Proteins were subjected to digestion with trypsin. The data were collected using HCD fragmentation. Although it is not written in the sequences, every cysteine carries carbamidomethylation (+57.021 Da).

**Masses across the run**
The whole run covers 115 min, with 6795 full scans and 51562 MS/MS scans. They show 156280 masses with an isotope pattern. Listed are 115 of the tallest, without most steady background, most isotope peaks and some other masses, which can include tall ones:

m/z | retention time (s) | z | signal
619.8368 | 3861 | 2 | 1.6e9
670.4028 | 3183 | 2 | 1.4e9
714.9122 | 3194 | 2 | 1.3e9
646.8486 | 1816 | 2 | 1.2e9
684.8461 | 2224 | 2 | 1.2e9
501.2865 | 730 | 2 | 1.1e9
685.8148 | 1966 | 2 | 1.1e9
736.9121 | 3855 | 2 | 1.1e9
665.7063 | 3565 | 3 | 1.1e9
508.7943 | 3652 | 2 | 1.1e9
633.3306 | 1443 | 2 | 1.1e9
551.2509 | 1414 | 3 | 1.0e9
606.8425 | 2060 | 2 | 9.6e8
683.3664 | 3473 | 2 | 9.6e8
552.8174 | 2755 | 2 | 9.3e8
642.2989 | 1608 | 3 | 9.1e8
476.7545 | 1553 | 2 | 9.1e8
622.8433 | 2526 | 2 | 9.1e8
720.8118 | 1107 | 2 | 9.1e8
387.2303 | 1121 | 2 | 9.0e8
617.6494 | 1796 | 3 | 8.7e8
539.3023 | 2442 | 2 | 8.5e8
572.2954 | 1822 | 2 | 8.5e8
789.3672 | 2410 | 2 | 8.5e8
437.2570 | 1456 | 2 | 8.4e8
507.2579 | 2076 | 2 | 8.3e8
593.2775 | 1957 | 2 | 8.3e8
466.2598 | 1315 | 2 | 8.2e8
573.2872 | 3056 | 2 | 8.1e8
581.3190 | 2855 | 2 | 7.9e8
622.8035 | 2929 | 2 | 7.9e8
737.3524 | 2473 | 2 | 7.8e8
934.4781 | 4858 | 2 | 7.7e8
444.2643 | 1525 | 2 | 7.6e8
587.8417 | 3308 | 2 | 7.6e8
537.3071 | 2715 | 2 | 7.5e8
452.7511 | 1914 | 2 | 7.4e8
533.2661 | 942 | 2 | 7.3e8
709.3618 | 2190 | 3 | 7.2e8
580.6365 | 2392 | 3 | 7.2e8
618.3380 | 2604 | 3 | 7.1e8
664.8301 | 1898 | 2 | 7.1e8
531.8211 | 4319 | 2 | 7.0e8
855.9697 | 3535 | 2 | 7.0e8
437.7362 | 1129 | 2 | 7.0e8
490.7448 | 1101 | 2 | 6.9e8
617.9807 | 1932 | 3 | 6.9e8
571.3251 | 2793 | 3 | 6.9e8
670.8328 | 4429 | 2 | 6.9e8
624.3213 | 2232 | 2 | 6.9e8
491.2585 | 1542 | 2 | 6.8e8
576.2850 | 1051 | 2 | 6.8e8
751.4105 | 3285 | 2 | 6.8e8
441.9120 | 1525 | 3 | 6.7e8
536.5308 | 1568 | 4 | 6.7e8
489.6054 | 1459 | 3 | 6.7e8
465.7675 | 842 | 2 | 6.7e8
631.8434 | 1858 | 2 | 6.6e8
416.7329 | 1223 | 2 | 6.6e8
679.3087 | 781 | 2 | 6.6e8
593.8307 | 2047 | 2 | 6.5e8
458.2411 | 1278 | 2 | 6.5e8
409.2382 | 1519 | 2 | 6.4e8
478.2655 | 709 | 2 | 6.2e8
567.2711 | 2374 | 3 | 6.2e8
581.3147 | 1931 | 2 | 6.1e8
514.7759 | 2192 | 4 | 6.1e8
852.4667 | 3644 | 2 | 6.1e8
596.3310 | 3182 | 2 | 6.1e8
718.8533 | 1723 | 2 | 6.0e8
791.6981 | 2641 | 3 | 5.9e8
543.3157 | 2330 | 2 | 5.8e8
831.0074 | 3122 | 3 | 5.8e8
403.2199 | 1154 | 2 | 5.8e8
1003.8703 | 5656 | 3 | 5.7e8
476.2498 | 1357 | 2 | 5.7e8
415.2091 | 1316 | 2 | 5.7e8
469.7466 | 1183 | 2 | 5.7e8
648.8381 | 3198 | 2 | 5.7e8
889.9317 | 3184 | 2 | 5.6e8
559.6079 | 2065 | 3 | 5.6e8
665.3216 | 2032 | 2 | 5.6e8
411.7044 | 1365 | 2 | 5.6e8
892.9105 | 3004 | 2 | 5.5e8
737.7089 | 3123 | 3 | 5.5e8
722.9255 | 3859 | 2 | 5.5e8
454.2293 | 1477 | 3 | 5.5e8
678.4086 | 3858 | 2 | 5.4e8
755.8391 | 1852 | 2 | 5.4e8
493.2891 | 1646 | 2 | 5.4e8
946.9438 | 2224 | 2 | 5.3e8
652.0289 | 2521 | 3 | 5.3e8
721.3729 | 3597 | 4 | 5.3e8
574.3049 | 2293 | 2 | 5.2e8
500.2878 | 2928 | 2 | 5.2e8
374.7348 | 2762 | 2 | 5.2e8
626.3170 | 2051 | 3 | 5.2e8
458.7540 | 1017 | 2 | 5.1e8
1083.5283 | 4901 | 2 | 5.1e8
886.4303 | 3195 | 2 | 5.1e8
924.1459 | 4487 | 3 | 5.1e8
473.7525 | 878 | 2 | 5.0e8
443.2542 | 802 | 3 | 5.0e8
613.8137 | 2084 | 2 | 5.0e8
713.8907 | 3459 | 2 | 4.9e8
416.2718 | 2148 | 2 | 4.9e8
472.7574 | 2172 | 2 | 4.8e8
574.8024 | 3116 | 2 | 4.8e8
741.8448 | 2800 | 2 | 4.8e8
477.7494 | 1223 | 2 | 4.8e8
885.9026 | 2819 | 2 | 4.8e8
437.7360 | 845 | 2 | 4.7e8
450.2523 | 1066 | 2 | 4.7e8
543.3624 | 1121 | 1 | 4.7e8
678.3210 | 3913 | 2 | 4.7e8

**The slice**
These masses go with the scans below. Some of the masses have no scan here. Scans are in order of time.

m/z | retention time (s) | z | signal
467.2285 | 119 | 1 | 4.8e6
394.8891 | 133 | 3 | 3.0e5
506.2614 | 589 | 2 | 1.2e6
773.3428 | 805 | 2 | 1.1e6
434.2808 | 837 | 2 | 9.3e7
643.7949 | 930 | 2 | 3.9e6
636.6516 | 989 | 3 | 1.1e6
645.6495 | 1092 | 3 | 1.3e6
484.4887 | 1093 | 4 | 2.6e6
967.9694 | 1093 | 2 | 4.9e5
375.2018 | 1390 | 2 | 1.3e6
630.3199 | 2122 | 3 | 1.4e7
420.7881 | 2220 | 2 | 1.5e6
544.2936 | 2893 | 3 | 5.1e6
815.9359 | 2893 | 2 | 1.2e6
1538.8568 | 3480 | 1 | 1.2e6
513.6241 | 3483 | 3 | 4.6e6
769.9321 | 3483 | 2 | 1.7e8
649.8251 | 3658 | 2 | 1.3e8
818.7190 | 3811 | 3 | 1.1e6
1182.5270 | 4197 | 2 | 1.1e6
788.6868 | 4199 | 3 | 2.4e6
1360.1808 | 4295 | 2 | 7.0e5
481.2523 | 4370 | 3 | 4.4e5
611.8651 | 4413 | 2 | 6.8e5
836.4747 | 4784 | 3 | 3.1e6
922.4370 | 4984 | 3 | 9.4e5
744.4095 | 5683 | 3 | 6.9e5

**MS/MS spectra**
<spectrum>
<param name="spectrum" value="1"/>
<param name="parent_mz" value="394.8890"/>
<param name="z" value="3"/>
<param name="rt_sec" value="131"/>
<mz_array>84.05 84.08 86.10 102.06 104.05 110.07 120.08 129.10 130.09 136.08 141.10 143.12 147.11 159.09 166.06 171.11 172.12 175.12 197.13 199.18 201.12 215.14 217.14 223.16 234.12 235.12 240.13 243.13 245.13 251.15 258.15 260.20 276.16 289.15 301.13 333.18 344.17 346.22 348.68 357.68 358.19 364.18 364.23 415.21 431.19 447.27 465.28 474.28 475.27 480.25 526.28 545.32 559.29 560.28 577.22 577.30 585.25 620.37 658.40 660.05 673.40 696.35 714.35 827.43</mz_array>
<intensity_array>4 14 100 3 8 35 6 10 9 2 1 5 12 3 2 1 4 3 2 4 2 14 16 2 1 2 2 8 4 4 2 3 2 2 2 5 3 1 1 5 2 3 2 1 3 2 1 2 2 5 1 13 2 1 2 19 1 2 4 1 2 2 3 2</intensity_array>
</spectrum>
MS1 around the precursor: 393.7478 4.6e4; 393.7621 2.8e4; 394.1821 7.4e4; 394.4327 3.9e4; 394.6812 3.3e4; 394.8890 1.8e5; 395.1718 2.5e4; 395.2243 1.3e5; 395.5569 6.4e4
Explained peaks: [(147.11, "y1"), (276.16, "y2"), (333.18, "y3"), (480.25, "y4"), (577.30, "y5"), (289.15, "y5 2+"), (714.35, "y6"), (357.68, "y6 2+"), (243.13, "b2"), (129.10, "y1-H2O"), (130.09, "y1-NH3"), (258.15, "y2-H2O"), (559.29, "y5-H2O"), (696.35, "y6-H2O"), (348.68, "y6-H2O 2+"), (526.28, "y9-H2O 2+"), (215.14, "a2"), (223.16, "int(LH-CO)"), (235.12, "int(HP)"), (245.13, "int(PF)"), (251.15, "int(LH)"), (431.19, "int(PFGE)"), (84.05, "imm. E-H2O"), (84.08, "imm. K-NH3"), (86.10, "imm. L/I"), (102.06, "imm. E"), (110.07, "imm. H"), (120.08, "imm. F")]
Best match: IELLHPFGEK
Confidence: high

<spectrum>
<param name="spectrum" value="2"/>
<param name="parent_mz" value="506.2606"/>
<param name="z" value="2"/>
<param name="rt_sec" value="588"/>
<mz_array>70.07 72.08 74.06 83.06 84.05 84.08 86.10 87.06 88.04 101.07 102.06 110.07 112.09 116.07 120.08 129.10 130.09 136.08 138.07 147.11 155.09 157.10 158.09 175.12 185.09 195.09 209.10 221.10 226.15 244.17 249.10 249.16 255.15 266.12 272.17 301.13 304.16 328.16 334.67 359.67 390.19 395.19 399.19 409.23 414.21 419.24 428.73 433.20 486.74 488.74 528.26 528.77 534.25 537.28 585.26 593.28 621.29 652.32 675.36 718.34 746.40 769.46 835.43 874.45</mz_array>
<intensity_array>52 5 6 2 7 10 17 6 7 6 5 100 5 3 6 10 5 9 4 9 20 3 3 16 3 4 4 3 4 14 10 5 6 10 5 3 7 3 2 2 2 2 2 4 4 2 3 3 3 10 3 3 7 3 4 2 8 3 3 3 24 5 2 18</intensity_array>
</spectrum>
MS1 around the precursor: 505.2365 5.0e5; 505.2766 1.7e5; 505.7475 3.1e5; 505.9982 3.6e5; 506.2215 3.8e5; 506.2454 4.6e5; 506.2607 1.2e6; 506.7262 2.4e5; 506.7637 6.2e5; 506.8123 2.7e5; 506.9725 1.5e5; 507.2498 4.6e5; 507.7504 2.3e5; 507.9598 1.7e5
Explained peaks: [(175.12, "y1"), (272.17, "y2"), (419.24, "y3"), (675.36, "y5"), (746.40, "y6"), (874.45, "y7"), (266.12, "b2"), (593.28, "b5"), (158.09, "y1-NH3"), (255.15, "y2-NH3"), (249.10, "b2-NH3"), (328.16, "int(QAQ)"), (70.07, "imm. P"), (84.05, "imm. Q-NH3"), (101.07, "imm. Q"), (110.07, "imm. H"), (112.09, "imm. R-NH3"), (120.08, "imm. F")]
Best match: HQAQQFPR
Confidence: high
Further peaks fit a co-eluting peptide: IYHAHVNHTAASPSTEER, 4+, precursor 505.75. Ions: y2 304.16, b3 414.21, y3 433.20, y4 534.25, y5 621.29, y6 718.34, b7 835.43

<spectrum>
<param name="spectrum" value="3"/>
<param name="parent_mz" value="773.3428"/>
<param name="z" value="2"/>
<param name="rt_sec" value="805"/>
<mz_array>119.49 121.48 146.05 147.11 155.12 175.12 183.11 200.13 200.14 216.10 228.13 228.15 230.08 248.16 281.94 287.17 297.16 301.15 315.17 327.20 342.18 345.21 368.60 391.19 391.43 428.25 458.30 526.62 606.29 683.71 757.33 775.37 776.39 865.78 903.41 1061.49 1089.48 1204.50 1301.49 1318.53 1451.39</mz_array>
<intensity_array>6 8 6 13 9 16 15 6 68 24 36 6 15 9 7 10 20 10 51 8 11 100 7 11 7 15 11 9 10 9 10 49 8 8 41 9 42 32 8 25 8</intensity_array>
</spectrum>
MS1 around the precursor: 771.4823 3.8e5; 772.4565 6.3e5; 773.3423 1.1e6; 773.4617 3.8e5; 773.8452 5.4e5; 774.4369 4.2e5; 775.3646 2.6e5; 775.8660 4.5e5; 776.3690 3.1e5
Explained peaks: [(175.12, "y1"), (391.19, "y3"), (606.29, "y5"), (903.41, "y8"), (1089.48, "y10"), (1204.50, "y11"), (1318.53, "y12"), (228.13, "b2"), (342.18, "b3"), (200.14, "a2")]
Best match: NLNDGEEPASQSER
Confidence: high

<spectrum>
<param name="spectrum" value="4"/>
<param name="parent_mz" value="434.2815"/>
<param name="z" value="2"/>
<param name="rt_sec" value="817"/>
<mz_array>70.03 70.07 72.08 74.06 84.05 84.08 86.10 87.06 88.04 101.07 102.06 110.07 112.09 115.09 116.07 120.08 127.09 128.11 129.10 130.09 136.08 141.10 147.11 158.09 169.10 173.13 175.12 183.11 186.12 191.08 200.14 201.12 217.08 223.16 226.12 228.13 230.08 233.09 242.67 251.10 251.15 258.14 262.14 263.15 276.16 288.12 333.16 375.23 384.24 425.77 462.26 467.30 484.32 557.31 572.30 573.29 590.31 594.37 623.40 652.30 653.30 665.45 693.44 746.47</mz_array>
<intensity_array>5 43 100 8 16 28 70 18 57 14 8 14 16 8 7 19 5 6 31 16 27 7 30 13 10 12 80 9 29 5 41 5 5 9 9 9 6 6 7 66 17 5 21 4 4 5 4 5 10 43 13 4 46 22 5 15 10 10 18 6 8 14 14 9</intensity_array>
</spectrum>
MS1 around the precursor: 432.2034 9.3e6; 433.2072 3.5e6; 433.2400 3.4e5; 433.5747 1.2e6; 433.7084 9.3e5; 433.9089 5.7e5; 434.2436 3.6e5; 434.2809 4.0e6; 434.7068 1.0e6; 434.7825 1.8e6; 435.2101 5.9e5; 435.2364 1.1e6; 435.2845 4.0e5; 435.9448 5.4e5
Explained peaks: [(175.12, "y1"), (484.32, "y4"), (242.67, "y4 2+"), (228.13, "b2"), (384.24, "b3"), (594.37, "b5"), (693.44, "b6"), (158.09, "y1-NH3"), (467.30, "y4-NH3"), (623.40, "y5-NH3"), (87.06, "a1"), (200.14, "a2"), (665.45, "a6"), (425.77, "p-NH3 2+"), (70.07, "imm. P"), (72.08, "imm. V"), (86.10, "imm. L/I"), (112.09, "imm. R-NH3")]
Best match: NIRPLVR
Confidence: medium

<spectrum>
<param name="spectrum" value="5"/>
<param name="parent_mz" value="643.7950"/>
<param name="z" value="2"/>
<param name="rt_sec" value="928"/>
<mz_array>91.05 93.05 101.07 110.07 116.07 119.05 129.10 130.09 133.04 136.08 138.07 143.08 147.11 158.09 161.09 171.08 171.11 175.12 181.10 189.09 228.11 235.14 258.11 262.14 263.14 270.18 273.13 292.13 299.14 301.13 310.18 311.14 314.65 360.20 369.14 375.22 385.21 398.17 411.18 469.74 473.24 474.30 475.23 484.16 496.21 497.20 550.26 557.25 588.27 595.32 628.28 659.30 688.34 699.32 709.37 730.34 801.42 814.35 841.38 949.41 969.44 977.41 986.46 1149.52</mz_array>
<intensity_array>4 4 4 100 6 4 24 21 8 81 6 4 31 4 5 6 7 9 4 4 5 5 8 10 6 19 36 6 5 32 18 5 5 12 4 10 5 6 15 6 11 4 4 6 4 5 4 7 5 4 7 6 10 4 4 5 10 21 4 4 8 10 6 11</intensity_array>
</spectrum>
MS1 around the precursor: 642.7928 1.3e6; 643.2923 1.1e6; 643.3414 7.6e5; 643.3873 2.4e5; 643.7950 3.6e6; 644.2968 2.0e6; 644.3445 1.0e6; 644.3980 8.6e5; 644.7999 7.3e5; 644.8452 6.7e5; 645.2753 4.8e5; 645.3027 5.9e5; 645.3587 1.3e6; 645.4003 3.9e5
Explained peaks: [(147.11, "y1"), (310.18, "y2"), (473.24, "y3"), (588.27, "y4"), (659.30, "y5"), (730.34, "y6"), (986.46, "y8"), (1149.52, "y9"), (301.13, "b2"), (557.25, "b4"), (628.28, "b5"), (314.65, "b5 2+"), (699.32, "b6"), (814.35, "b7"), (977.41, "b8"), (129.10, "y1-H2O"), (130.09, "y1-NH3"), (841.38, "y7-NH3"), (969.44, "y8-NH3"), (411.18, "b3-H2O"), (273.13, "a2"), (949.41, "a8"), (143.08, "int(AA)"), (258.11, "int(AAD)"), (292.13, "int(YQ)"), (101.07, "imm. Q"), (110.07, "imm. H"), (136.08, "imm. Y")]
Best match: HYQQAADYYK
Confidence: high

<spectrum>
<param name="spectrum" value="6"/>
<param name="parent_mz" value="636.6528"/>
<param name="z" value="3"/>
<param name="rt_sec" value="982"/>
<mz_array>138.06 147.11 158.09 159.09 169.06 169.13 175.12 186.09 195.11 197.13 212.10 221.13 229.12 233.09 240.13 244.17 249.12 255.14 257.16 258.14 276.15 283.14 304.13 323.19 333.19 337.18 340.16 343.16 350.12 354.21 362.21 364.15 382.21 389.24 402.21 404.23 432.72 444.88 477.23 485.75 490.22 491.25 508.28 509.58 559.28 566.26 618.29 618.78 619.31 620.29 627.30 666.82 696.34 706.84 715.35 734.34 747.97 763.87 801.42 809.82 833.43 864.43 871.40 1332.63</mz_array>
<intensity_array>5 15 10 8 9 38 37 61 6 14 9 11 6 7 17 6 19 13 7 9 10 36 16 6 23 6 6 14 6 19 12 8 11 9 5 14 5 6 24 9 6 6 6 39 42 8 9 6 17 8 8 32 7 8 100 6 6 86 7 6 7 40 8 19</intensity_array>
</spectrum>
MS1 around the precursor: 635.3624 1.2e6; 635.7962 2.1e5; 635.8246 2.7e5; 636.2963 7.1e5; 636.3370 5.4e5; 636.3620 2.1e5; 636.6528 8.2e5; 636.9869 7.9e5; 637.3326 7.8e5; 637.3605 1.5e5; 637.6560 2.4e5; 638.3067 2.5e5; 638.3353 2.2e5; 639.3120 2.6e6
Explained peaks: [(175.12, "y1"), (333.19, "y3"), (559.28, "y5"), (696.34, "y6"), (864.43, "y8"), (432.72, "y8 2+"), (618.29, "y11 2+"), (1332.63, "y12"), (666.82, "y12 2+"), (715.35, "y13 2+"), (763.87, "y14 2+"), (186.09, "b2"), (283.14, "b3"), (382.21, "b4"), (340.16, "y6-NH3 2+"), (169.06, "b2-NH3"), (158.09, "a2"), (255.14, "a3"), (354.21, "a4"), (169.13, "int(PV-CO)"), (195.11, "int(PP)"), (197.13, "int(PV)"), (212.10, "int(NP)"), (566.26, "int(PPNQE)")]
Best match: ANPVPPPNQEPAHPESAR
Confidence: high

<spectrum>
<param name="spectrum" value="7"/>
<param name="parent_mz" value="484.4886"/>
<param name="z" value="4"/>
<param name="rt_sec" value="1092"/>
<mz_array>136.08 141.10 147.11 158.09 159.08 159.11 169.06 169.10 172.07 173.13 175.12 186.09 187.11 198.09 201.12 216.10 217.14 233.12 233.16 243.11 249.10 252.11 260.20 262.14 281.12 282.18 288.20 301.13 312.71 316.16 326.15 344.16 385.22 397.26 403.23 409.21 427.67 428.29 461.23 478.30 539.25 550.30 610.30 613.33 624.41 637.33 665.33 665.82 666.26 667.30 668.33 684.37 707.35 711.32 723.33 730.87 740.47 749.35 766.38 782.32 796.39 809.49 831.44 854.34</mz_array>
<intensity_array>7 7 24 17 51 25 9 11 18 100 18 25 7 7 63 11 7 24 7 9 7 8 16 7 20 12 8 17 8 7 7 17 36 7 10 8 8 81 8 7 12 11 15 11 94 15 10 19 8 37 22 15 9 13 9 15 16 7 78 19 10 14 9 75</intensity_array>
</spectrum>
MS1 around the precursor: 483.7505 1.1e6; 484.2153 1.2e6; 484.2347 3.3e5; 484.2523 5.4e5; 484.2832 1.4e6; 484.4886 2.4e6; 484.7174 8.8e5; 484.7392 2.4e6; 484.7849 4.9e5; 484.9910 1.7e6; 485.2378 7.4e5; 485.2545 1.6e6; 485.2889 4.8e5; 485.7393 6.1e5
Explained peaks: [(147.11, "y1"), (260.20, "y2"), (397.26, "y3"), (613.33, "y5"), (684.37, "y6"), (831.44, "y7"), (610.30, "y10 2+"), (730.87, "y12 2+"), (796.39, "y13 2+"), (159.08, "b2"), (344.16, "b4"), (665.33, "y11-H2O 2+"), (665.82, "y11-NH3 2+"), (326.15, "b4-H2O"), (316.16, "a4")]
Best match: TGNAMIQHNHFASEHIK
Confidence: high
Further peaks fit a co-eluting peptide: SAGQPVPALK, 2+, precursor 484.28. Ions: b3 216.10, y4 428.29, y6 624.41, b7 637.33, y8 809.49

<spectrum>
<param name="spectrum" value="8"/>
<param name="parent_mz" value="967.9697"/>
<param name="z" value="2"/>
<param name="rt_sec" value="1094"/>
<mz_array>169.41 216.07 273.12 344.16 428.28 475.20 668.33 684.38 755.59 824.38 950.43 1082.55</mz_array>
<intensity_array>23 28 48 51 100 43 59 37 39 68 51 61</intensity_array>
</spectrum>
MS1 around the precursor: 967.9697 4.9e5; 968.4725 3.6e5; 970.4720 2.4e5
Explained peaks: [(1082.55, "y9"), (273.12, "b3"), (344.16, "b4"), (475.20, "b5"), (950.43, "b9-NH3")]
Best match: TGNAMIQHNHFASEHIK
Confidence: fairly high

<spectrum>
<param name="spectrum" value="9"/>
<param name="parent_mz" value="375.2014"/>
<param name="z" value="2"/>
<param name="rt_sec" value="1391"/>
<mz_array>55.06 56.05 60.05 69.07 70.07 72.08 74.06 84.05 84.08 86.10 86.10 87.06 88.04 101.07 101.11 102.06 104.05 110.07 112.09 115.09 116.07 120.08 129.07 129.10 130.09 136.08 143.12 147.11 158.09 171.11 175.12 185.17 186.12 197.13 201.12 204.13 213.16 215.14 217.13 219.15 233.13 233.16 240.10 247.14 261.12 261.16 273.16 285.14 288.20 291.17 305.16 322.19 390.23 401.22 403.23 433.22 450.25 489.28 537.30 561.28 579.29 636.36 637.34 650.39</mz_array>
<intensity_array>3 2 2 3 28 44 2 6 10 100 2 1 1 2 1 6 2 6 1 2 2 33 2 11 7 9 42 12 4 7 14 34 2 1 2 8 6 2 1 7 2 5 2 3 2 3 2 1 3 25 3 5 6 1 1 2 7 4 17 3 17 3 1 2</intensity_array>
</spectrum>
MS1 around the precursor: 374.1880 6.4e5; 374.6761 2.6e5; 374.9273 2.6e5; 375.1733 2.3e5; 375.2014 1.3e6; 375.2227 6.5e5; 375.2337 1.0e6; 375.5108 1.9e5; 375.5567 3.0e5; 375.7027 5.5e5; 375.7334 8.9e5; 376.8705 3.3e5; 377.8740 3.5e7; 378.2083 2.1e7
Explained peaks: nothing assigned
Best match: unidentified

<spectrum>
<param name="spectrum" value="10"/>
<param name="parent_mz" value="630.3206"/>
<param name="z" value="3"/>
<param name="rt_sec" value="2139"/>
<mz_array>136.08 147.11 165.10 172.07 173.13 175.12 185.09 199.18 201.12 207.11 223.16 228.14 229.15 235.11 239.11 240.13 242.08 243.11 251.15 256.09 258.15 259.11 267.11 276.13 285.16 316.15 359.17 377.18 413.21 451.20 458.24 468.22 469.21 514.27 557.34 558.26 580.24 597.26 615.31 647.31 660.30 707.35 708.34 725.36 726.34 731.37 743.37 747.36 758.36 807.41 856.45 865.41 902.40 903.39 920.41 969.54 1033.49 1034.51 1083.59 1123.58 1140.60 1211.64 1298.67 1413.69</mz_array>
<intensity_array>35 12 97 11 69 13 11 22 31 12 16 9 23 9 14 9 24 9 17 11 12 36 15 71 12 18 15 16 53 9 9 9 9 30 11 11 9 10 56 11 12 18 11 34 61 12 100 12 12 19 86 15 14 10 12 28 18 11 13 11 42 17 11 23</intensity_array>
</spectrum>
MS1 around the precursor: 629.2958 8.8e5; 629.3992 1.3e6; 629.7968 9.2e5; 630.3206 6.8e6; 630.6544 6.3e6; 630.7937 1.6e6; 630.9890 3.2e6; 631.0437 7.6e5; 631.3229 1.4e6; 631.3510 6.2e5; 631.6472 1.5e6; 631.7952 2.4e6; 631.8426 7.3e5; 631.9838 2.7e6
Explained peaks: [(147.11, "y1"), (413.21, "y3"), (207.11, "y3 2+"), (514.27, "y4"), (615.31, "y5"), (743.37, "y6"), (856.45, "y7"), (969.54, "y8"), (1083.59, "y9"), (1140.60, "y10"), (1211.64, "y11"), (1298.67, "y12"), (1413.69, "y13"), (707.35, "y13 2+"), (276.13, "b2"), (377.18, "b3"), (920.41, "b9"), (1033.49, "b10"), (807.41, "b15 2+"), (258.15, "y2-H2O"), (725.36, "y6-H2O"), (726.34, "y6-NH3"), (1123.58, "y10-NH3"), (259.11, "b2-NH3"), (359.17, "b3-H2O"), (458.24, "b4-H2O"), (660.30, "b6-H2O"), (902.40, "b9-H2O"), (903.39, "b9-NH3"), (172.07, "int(GN)"), (173.13, "int(TV-CO)"), (201.12, "int(TV)"), (228.14, "int(NL)"), (239.11, "int(TH)"), (243.11, "int(AGN)"), (267.11, "int(HE)"), (285.16, "int(GNL)"), (316.15, "int(TVD)"), (468.22, "int(QTTH)"), (469.21, "int(TTHE)")]
Best match: FQTVDSAGNLIQTTHEK
Confidence: high

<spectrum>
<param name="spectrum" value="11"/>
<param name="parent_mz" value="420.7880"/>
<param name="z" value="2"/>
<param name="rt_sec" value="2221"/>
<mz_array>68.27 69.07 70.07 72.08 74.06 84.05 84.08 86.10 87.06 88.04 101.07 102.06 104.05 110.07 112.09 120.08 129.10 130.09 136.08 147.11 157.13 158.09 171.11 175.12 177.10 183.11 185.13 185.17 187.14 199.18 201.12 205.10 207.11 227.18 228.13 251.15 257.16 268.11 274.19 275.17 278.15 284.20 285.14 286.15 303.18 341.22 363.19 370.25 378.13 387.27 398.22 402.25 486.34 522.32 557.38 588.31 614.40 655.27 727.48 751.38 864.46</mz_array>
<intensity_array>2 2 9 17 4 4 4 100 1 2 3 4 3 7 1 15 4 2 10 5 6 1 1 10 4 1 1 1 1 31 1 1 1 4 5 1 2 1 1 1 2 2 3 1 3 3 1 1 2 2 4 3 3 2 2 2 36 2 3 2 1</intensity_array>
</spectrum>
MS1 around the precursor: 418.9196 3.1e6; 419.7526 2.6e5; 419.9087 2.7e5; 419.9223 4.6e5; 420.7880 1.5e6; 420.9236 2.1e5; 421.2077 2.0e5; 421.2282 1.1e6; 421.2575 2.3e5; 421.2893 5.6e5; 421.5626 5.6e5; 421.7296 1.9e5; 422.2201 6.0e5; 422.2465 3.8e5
Explained peaks: [(175.12, "y1"), (274.19, "y2"), (387.27, "y3"), (486.34, "y4"), (557.38, "y5"), (614.40, "y6"), (727.48, "y7"), (227.18, "b2"), (284.20, "b3"), (158.09, "y1-NH3"), (257.16, "y2-NH3"), (370.25, "y3-NH3"), (199.18, "a2"), (171.11, "int(IG)"), (228.13, "int(GAV)"), (341.22, "int(IGAV)"), (72.08, "imm. V"), (86.10, "imm. L/I"), (112.09, "imm. R-NH3")]
Best match: LIGAVLVR
Confidence: high

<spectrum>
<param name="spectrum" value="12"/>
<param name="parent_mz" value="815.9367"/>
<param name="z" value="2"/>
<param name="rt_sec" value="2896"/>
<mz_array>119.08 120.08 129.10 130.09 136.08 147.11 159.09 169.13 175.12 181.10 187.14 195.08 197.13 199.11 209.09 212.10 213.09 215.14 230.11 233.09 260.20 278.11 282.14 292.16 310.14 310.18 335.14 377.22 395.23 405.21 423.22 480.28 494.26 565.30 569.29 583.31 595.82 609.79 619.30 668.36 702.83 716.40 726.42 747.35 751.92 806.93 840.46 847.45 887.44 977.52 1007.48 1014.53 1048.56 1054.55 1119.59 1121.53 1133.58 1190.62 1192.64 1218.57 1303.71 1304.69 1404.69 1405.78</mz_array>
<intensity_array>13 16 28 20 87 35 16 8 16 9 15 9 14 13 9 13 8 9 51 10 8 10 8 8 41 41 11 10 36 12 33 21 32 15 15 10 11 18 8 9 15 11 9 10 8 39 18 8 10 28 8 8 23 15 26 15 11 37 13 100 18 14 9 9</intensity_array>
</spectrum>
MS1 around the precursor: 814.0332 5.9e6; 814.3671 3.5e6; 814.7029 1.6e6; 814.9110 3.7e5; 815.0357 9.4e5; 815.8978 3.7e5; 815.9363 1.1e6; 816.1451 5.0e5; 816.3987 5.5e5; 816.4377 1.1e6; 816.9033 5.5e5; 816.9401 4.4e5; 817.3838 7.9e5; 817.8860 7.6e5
Explained peaks: [(147.11, "y1"), (310.18, "y2"), (480.28, "y4"), (726.42, "y6"), (840.46, "y7"), (977.52, "y8"), (1048.56, "y9"), (1119.59, "y10"), (1190.62, "y11"), (595.82, "y11 2+"), (1303.71, "y12"), (583.31, "b6"), (129.10, "y1-H2O"), (130.09, "y1-NH3"), (292.16, "y2-H2O"), (209.09, "b2-H2O"), (310.14, "b3-H2O"), (423.22, "b4-H2O"), (494.26, "b5-H2O"), (565.30, "b6-H2O"), (887.44, "b9-H2O"), (1133.58, "b11-H2O"), (199.11, "a2"), (806.93, "p-H2O 2+"), (187.14, "int(TL-CO)"), (197.13, "int(TL-H2O)"), (215.14, "int(TL)"), (120.08, "imm. F"), (136.08, "imm. Y")]
Best match: EPTLAAAHNFVGLYK
Confidence: high

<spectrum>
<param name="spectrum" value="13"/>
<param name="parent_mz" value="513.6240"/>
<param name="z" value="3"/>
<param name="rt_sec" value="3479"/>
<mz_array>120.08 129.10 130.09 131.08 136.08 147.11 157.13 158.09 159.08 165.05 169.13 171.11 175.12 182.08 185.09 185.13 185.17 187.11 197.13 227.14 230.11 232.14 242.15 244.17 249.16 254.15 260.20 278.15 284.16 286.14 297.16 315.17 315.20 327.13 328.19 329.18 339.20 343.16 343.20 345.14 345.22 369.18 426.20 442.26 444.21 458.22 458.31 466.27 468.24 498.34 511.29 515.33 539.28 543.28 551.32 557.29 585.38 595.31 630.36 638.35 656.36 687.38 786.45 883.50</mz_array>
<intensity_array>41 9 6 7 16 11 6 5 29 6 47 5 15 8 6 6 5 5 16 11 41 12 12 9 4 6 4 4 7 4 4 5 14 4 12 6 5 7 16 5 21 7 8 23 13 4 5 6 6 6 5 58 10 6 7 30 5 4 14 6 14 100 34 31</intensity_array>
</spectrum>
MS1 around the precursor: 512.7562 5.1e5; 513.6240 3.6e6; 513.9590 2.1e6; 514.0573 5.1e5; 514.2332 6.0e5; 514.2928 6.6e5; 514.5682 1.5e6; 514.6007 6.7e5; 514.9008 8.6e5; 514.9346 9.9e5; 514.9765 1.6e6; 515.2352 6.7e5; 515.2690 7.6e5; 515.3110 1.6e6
Explained peaks: [(175.12, "y1"), (232.14, "y2"), (345.22, "y3"), (458.31, "y4"), (515.33, "y5"), (630.36, "y6"), (687.38, "y7"), (786.45, "y8"), (883.50, "y9"), (442.26, "y9 2+"), (159.08, "b2"), (230.11, "b3"), (343.20, "b4"), (557.29, "b6"), (656.36, "b7"), (158.09, "y1-NH3"), (539.28, "b6-H2O"), (638.35, "b7-H2O"), (131.08, "a2"), (315.20, "a4"), (157.13, "int(AI-CO)"), (169.13, "int(VP-CO)"), (171.11, "int(GL)"), (185.13, "int(AI)"), (197.13, "int(VP)"), (242.15, "int(GAI)"), (254.15, "int(PVG)"), (286.14, "int(DGL)"), (343.16, "int(GDGL)"), (369.18, "int(PVGD)"), (426.20, "int(PVGDG)")]
Best match: TGAIVDVPVGDGLLGR
Confidence: high

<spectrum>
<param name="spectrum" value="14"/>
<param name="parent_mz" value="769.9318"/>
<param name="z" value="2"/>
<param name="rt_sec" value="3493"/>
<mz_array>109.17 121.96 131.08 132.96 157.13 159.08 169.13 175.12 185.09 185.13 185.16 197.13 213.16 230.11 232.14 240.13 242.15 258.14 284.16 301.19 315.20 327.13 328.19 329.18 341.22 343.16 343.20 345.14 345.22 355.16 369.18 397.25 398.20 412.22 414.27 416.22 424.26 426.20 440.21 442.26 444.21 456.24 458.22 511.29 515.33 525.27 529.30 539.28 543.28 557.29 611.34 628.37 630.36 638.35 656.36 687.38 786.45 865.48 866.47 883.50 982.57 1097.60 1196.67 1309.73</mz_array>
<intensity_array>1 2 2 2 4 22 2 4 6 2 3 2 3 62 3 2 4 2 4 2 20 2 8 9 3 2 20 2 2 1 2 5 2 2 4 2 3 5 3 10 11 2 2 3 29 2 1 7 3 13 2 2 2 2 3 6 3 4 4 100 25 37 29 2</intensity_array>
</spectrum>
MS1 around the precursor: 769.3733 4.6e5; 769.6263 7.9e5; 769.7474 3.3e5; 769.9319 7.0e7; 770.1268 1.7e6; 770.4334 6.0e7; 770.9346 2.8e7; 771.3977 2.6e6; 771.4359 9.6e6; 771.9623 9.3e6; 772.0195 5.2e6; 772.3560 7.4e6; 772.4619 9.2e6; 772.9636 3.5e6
The same neutral mass as scan 13, at another charge and at about the same time. The peaks in common include that scan's y1, y2, y3, y5, y6, y7, y8 and y9.
Explained peaks: [(175.12, "y1"), (232.14, "y2"), (345.22, "y3"), (515.33, "y5"), (630.36, "y6"), (687.38, "y7"), (786.45, "y8"), (883.50, "y9"), (982.57, "y10"), (1097.60, "y11"), (1196.67, "y12"), (159.08, "b2"), (230.11, "b3"), (343.20, "b4"), (442.26, "b5"), (557.29, "b6"), (656.36, "b7"), (865.48, "y9-H2O"), (866.47, "y9-NH3"), (424.26, "b5-H2O"), (539.28, "b6-H2O"), (638.35, "b7-H2O"), (131.08, "a2"), (315.20, "a4"), (414.27, "a5"), (529.30, "a6"), (628.37, "a7"), (157.13, "int(AI-CO)"), (169.13, "int(VP-CO)"), (185.13, "int(AI)"), (185.16, "int(IV-CO)"), (197.13, "int(VP)"), (213.16, "int(IV)"), (242.15, "int(GAI)"), (328.19, "int(IVD)"), (341.22, "int(GAIV)"), (343.16, "int(GDGL)"), (369.18, "int(PVGD)"), (426.20, "int(PVGDG)")]
Best match: TGAIVDVPVGDGLLGR
Confidence: high

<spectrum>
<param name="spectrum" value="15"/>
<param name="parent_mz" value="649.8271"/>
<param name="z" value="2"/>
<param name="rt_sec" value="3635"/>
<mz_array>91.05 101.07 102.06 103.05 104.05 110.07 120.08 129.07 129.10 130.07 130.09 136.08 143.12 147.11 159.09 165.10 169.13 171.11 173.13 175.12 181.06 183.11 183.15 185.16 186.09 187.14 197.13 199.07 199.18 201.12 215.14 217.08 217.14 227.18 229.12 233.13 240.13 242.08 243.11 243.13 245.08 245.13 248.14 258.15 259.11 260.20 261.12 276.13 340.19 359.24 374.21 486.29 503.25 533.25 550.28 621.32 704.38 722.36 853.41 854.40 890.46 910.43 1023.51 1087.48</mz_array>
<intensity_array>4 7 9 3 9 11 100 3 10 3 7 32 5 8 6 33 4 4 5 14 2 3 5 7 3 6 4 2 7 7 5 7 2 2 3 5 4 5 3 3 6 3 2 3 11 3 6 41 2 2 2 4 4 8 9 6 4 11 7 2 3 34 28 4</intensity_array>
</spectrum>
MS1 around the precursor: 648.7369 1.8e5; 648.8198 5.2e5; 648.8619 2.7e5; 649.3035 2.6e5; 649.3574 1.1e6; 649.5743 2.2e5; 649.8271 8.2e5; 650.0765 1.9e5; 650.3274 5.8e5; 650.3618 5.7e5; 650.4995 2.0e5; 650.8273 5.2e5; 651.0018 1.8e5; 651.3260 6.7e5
Explained peaks: [(175.12, "y1"), (550.28, "y4"), (621.32, "y5"), (722.36, "y6"), (853.41, "y7"), (910.43, "y8"), (1023.51, "y9"), (276.13, "b2"), (533.25, "y4-NH3"), (503.25, "y9-H2O 2+"), (259.11, "b2-NH3"), (248.14, "a2"), (143.12, "int(IG-CO)"), (171.11, "int(IG)"), (217.14, "int(PF-CO)"), (245.13, "int(PF)"), (101.07, "imm. Q"), (104.05, "imm. M"), (120.08, "imm. F")]
Best match: FQIGMTAPFMR
Confidence: high

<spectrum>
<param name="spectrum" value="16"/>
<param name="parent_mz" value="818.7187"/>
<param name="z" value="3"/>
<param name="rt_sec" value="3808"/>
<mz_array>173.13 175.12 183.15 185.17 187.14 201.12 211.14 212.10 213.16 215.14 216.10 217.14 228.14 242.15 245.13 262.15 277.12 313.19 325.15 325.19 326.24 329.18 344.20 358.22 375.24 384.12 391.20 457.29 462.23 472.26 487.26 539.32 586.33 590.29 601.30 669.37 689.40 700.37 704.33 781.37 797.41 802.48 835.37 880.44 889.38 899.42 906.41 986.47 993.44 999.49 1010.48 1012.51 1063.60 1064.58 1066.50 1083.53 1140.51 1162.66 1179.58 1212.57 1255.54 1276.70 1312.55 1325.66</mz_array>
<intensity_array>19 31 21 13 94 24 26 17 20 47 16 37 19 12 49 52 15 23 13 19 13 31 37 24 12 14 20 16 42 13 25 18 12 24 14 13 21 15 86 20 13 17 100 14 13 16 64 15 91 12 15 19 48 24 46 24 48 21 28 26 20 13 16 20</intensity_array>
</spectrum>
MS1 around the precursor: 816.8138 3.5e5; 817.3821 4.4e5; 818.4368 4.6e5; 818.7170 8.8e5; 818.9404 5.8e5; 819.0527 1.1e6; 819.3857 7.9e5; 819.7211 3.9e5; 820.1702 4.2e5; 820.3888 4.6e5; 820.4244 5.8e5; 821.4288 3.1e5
Explained peaks: [(175.12, "y1"), (262.15, "y2"), (391.20, "y3"), (462.23, "y4"), (590.29, "y5"), (704.33, "y6"), (835.37, "y7"), (906.41, "y8"), (993.44, "y9"), (1140.51, "y10"), (1255.54, "y11"), (1312.55, "y12"), (215.14, "b2"), (329.18, "b3"), (539.32, "b5"), (889.38, "y8-NH3"), (669.37, "b6-NH3"), (187.14, "a2"), (183.15, "int(PL-CO)"), (211.14, "int(PL)"), (212.10, "int(NP)"), (228.14, "int(IN)"), (277.12, "int(FE)"), (325.19, "int(INP)"), (358.22, "int(PLF)"), (472.26, "int(NPLF)"), (487.26, "int(PLFE)"), (586.33, "int(PLFEV)"), (700.37, "int(PLFEVN)")]
Best match: TINPLFEVNNGDFSAMNQAESR
Confidence: high
Further peaks fit a co-eluting peptide: SATTNVNFLNSIISR, 2+, precursor 818.94. Ions: y3 375.24, y6 689.40, y10 1162.66, y11 1276.70

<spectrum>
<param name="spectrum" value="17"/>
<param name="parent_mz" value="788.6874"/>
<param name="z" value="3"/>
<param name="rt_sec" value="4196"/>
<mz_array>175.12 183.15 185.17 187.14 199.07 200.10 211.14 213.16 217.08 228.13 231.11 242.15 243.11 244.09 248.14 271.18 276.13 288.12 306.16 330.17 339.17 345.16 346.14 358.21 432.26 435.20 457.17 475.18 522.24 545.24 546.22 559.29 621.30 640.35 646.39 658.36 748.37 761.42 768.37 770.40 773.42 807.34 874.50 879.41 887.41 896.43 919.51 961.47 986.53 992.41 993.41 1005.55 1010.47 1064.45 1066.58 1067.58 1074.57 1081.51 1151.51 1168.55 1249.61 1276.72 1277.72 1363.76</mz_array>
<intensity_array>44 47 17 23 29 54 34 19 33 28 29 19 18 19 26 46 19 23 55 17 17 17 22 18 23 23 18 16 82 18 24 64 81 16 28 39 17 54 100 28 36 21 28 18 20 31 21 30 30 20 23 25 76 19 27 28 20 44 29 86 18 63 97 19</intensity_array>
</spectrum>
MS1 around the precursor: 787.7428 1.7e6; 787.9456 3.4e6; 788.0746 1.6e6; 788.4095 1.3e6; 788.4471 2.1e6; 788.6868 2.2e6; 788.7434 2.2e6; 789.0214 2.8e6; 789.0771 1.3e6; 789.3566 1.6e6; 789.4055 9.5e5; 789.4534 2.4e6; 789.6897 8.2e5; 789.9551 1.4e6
Explained peaks: [(175.12, "y1"), (306.16, "y2"), (435.20, "y3"), (522.24, "y4"), (621.30, "y5"), (768.37, "y6"), (896.43, "y7"), (1010.47, "y8"), (1081.51, "y9"), (1168.55, "y10"), (276.13, "b2"), (879.41, "y7-NH3"), (1151.51, "y10-NH3"), (345.16, "b3-H2O"), (346.14, "b3-NH3"), (475.18, "b4-NH3"), (545.24, "b5-H2O"), (546.22, "b5-NH3"), (807.34, "b7-H2O"), (992.41, "b9-H2O"), (248.14, "a2"), (199.07, "int(SE-H2O)"), (217.08, "int(SE)"), (243.11, "int(NQ)"), (288.12, "int(SEA)"), (993.41, "b9-H2O 13C")]
Best match: QFSEAFDQGWSANQFVSEMR
Confidence: high

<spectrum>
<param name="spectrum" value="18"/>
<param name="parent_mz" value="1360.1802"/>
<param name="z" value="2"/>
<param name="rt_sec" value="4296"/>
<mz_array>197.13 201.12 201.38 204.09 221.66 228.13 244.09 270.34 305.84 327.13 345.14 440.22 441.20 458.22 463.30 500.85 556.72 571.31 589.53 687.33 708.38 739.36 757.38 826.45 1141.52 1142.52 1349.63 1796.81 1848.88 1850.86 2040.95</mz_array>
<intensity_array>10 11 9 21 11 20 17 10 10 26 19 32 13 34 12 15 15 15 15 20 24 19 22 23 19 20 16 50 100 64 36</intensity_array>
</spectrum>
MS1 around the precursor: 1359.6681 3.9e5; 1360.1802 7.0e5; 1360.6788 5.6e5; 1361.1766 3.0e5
Explained peaks: [(687.33, "y7"), (1141.52, "y11"), (1349.63, "y13"), (1848.88, "y18"), (228.13, "b2"), (458.22, "b4"), (571.31, "b5"), (757.38, "b7"), (440.22, "b4-H2O"), (441.20, "b4-NH3"), (739.36, "b7-H2O"), (244.09, "int(NE)"), (327.13, "int(PDN)"), (345.14, "int(NET)"), (1142.52, "y11 13C")]
Best match: INETLADIPAFIAAHPDNQPDTGLNA isolated at M+1
Confidence: fairly high

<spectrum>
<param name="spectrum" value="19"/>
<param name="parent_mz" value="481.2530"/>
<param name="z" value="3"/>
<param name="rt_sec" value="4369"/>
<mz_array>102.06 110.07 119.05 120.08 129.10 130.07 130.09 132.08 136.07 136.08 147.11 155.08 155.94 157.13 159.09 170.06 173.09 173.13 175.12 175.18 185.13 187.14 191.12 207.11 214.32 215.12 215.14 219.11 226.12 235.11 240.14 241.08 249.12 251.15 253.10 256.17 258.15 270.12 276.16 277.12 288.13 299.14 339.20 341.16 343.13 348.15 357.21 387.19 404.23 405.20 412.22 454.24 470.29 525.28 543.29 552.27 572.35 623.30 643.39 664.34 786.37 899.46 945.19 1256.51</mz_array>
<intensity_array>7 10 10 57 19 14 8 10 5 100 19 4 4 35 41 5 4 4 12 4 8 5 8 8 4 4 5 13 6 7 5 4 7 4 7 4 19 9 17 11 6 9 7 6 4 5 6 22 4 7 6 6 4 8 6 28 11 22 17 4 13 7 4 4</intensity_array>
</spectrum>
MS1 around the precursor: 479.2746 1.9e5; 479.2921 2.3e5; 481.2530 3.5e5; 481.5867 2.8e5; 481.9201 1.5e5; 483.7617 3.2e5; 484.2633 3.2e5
Explained peaks: [(147.11, "y1"), (276.16, "y2"), (405.20, "y3"), (552.27, "y4"), (623.30, "y5"), (786.37, "y6"), (899.46, "y7"), (185.13, "b2"), (543.29, "b5"), (129.10, "y1-H2O"), (130.09, "y1-NH3"), (258.15, "y2-H2O"), (387.19, "y3-H2O"), (454.24, "b4-H2O"), (525.28, "b5-H2O"), (157.13, "a2"), (155.08, "int(TA-H2O)"), (173.09, "int(TA)"), (191.12, "int(AF-CO)"), (207.11, "int(YA-CO)"), (219.11, "int(AF)"), (235.11, "int(YA)"), (249.12, "int(FE-CO)"), (270.12, "int(WT-H2O)"), (277.12, "int(FE)"), (288.13, "int(WT)"), (348.15, "int(AFE)"), (102.06, "imm. E"), (120.08, "imm. F"), (136.08, "imm. Y"), (159.09, "imm. W")]
Best match: ALWTALYAFEEK
Confidence: high

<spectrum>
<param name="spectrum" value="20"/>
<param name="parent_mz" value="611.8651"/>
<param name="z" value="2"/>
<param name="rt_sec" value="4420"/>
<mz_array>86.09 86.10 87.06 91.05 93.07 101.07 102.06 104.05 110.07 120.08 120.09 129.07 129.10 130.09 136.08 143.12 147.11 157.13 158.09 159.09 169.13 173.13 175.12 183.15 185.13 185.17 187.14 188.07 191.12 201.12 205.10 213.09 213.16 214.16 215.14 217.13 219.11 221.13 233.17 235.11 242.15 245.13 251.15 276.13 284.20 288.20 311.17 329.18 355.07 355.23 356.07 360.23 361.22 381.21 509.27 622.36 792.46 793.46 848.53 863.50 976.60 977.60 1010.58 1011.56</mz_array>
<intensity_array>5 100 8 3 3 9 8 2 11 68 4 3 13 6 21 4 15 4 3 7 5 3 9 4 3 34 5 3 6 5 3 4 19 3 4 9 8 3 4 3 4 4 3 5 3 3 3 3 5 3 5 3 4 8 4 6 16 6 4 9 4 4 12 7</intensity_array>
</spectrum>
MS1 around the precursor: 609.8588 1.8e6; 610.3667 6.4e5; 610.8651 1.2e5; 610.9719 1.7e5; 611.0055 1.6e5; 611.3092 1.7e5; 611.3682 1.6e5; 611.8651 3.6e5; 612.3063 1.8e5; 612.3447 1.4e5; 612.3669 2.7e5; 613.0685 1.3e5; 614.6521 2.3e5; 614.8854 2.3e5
Explained peaks: [(147.11, "y1"), (381.21, "y3"), (509.27, "y4"), (622.36, "y5"), (792.46, "y7"), (863.50, "y8"), (1010.58, "y9"), (213.16, "b2"), (360.23, "b3"), (129.10, "y1-H2O"), (130.09, "y1-NH3"), (185.17, "a2"), (129.07, "int(AG)"), (191.12, "int(FA-CO)"), (214.16, "int(LQ-CO)"), (219.11, "int(FA)"), (235.11, "int(SF)"), (242.15, "int(LQ)"), (276.13, "int(FAG)"), (284.20, "int(GIL)"), (311.17, "int(LQS-H2O)"), (329.18, "int(LQS)"), (355.23, "int(ILQ)"), (86.10, "imm. L/I"), (101.07, "imm. Q"), (120.08, "imm. F")]
Best match: VLFAGILQSFK
Confidence: high

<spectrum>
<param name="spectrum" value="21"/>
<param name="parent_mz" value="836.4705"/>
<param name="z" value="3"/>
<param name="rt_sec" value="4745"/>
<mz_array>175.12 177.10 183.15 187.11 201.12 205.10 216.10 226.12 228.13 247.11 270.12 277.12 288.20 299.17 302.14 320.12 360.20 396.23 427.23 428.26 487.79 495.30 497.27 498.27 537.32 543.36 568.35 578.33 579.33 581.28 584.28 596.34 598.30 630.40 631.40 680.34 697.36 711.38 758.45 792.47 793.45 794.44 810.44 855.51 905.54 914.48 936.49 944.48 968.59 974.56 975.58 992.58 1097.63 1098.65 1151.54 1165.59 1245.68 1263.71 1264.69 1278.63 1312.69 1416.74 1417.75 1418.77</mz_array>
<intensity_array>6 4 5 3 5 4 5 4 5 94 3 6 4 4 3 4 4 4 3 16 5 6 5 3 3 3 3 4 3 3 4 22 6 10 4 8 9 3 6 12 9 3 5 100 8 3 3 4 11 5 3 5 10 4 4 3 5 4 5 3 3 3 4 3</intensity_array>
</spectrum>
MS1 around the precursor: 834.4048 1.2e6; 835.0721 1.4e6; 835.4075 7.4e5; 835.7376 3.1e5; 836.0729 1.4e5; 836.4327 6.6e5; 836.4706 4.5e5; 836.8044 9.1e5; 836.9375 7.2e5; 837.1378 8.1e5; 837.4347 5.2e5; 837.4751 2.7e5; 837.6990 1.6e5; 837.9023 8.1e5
Explained peaks: [(175.12, "y1"), (288.20, "y2"), (543.36, "y5"), (630.40, "y6"), (758.45, "y7"), (855.51, "y8"), (428.26, "y8 2+"), (968.59, "y9"), (1097.63, "y10"), (1416.74, "y13"), (497.27, "b5"), (596.34, "b6"), (792.47, "b8"), (905.54, "b9"), (992.58, "b10"), (1263.71, "b13"), (578.33, "b6-H2O"), (974.56, "b10-H2O"), (1245.68, "b13-H2O"), (568.35, "a6"), (177.10, "int(GF-CO)"), (187.11, "int(SV)"), (201.12, "int(LS)"), (205.10, "int(GF)"), (216.10, "int(QS)"), (226.12, "int(PQ)"), (228.13, "int(QV)"), (277.12, "int(FE)"), (299.17, "int(LGQ)"), (302.14, "int(SVD)"), (320.12, "int(DGF)"), (396.23, "int(PLGQ)"), (495.30, "int(PLGQV)"), (1417.75, "y13 13C")]
Best match: TPLGQVPVLSVDGFEIPQSAAIIR
Confidence: high

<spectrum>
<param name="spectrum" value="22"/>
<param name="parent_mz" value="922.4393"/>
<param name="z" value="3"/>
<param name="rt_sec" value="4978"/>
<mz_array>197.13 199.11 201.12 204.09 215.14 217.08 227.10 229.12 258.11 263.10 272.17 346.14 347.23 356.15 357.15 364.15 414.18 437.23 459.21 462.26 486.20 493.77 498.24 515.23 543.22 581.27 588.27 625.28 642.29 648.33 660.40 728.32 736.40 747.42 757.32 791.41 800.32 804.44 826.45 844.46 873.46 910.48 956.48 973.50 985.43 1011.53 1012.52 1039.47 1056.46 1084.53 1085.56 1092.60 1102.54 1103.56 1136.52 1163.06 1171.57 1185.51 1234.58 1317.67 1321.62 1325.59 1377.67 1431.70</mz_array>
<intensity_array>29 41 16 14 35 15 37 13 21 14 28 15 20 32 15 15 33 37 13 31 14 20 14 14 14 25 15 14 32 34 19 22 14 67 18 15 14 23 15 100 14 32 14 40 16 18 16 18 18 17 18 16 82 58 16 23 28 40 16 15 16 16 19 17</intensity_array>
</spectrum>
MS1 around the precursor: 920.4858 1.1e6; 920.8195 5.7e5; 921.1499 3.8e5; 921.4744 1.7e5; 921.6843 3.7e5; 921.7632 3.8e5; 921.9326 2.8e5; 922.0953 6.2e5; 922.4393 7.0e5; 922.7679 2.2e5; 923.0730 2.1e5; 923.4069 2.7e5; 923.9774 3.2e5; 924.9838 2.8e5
Explained peaks: [(347.23, "y3"), (462.26, "y4"), (648.33, "y5"), (844.46, "y7"), (973.50, "y8"), (1102.54, "y9"), (1431.70, "y12"), (414.18, "b4"), (543.22, "b5"), (642.29, "b6"), (757.32, "b7"), (985.43, "b9"), (1056.46, "b10"), (1185.51, "b11"), (826.45, "y7-H2O"), (956.48, "y8-NH3"), (1084.53, "y9-H2O"), (515.23, "a5"), (346.14, "int(FDT-H2O)"), (356.15, "int(EEP)"), (364.15, "int(FDT)"), (459.21, "int(DTLE)"), (486.20, "int(PMQE)"), (498.24, "int(PVWD)")]
Best match: GPMQEVDLDAEFDTLEEPVWDTVK isolated at M+2
Confidence: fairly high

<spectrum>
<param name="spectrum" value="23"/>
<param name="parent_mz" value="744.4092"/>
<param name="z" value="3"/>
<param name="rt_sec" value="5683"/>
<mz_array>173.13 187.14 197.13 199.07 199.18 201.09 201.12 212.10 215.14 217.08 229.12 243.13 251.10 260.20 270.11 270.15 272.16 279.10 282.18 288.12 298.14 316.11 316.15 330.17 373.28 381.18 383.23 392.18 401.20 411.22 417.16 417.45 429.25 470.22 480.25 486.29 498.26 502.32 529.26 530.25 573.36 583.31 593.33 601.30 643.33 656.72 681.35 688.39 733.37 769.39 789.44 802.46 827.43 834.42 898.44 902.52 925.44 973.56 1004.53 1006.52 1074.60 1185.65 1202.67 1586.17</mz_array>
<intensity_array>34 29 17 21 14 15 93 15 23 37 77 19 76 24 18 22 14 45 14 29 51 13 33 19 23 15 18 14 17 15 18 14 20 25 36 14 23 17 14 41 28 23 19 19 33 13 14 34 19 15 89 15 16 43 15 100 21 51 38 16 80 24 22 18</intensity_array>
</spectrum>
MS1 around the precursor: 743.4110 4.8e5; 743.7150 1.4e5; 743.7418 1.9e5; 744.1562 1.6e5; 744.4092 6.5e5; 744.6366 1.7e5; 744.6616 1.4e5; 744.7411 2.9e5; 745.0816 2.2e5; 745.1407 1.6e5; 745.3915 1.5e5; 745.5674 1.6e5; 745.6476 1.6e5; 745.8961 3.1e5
Explained peaks: [(260.20, "y2"), (373.28, "y3"), (187.14, "y3 2+"), (502.32, "y4"), (573.36, "y5"), (688.39, "y6"), (789.44, "y7"), (902.52, "y8"), (973.56, "y9"), (1074.60, "y10"), (1202.67, "y11"), (229.12, "b2"), (316.15, "b3"), (1185.65, "y11-NH3"), (593.33, "y11-NH3 2+"), (298.14, "b3-H2O"), (411.22, "b4-H2O"), (498.26, "b5-H2O"), (898.44, "b9-H2O"), (201.12, "a2"), (197.13, "int(LT-H2O)"), (199.07, "int(ES-H2O)"), (201.09, "int(AE)"), (215.14, "int(LT)"), (217.08, "int(ES)"), (243.13, "int(EI)"), (270.11, "int(ASE-H2O)"), (272.16, "int(SIA)"), (288.12, "int(ASE)"), (316.11, "int(DAE)"), (330.17, "int(ESL)"), (401.20, "int(IASE)"), (417.16, "int(TDAE)")]
Best match: VESLSIASEIQTALTDAEILK
Confidence: high

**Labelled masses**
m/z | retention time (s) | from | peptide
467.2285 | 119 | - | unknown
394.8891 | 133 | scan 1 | IELLHPFGEK
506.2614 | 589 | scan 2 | HQAQQFPR
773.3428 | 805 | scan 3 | NLNDGEEPASQSER
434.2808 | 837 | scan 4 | NIRPLVR (uncertain)
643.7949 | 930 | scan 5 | HYQQAADYYK
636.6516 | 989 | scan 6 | ANPVPPPNQEPAHPESAR
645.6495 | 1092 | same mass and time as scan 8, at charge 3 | TGNAMIQHNHFASEHIK
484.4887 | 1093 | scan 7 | TGNAMIQHNHFASEHIK
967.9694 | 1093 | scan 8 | TGNAMIQHNHFASEHIK
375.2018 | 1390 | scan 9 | unknown
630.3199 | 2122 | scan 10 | FQTVDSAGNLIQTTHEK
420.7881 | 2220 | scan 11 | LIGAVLVR
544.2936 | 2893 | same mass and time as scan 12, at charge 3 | EPTLAAAHNFVGLYK
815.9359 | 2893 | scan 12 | EPTLAAAHNFVGLYK
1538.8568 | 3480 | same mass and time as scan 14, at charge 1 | TGAIVDVPVGDGLLGR
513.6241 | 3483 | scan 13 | TGAIVDVPVGDGLLGR
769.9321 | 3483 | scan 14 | TGAIVDVPVGDGLLGR
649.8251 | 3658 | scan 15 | FQIGMTAPFMR
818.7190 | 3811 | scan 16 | TINPLFEVNNGDFSAMNQAESR
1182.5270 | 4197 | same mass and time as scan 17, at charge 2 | QFSEAFDQGWSANQFVSEMR
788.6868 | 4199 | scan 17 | QFSEAFDQGWSANQFVSEMR
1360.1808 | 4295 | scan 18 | INETLADIPAFIAAHPDNQPDTGLNA isolated at M+1
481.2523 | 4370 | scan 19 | ALWTALYAFEEK
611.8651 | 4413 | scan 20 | VLFAGILQSFK
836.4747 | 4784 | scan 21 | TPLGQVPVLSVDGFEIPQSAAIIR
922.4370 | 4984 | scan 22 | GPMQEVDLDAEFDTLEEPVWDTVK isolated at M+2
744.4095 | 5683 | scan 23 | VESLSIASEIQTALTDAEILK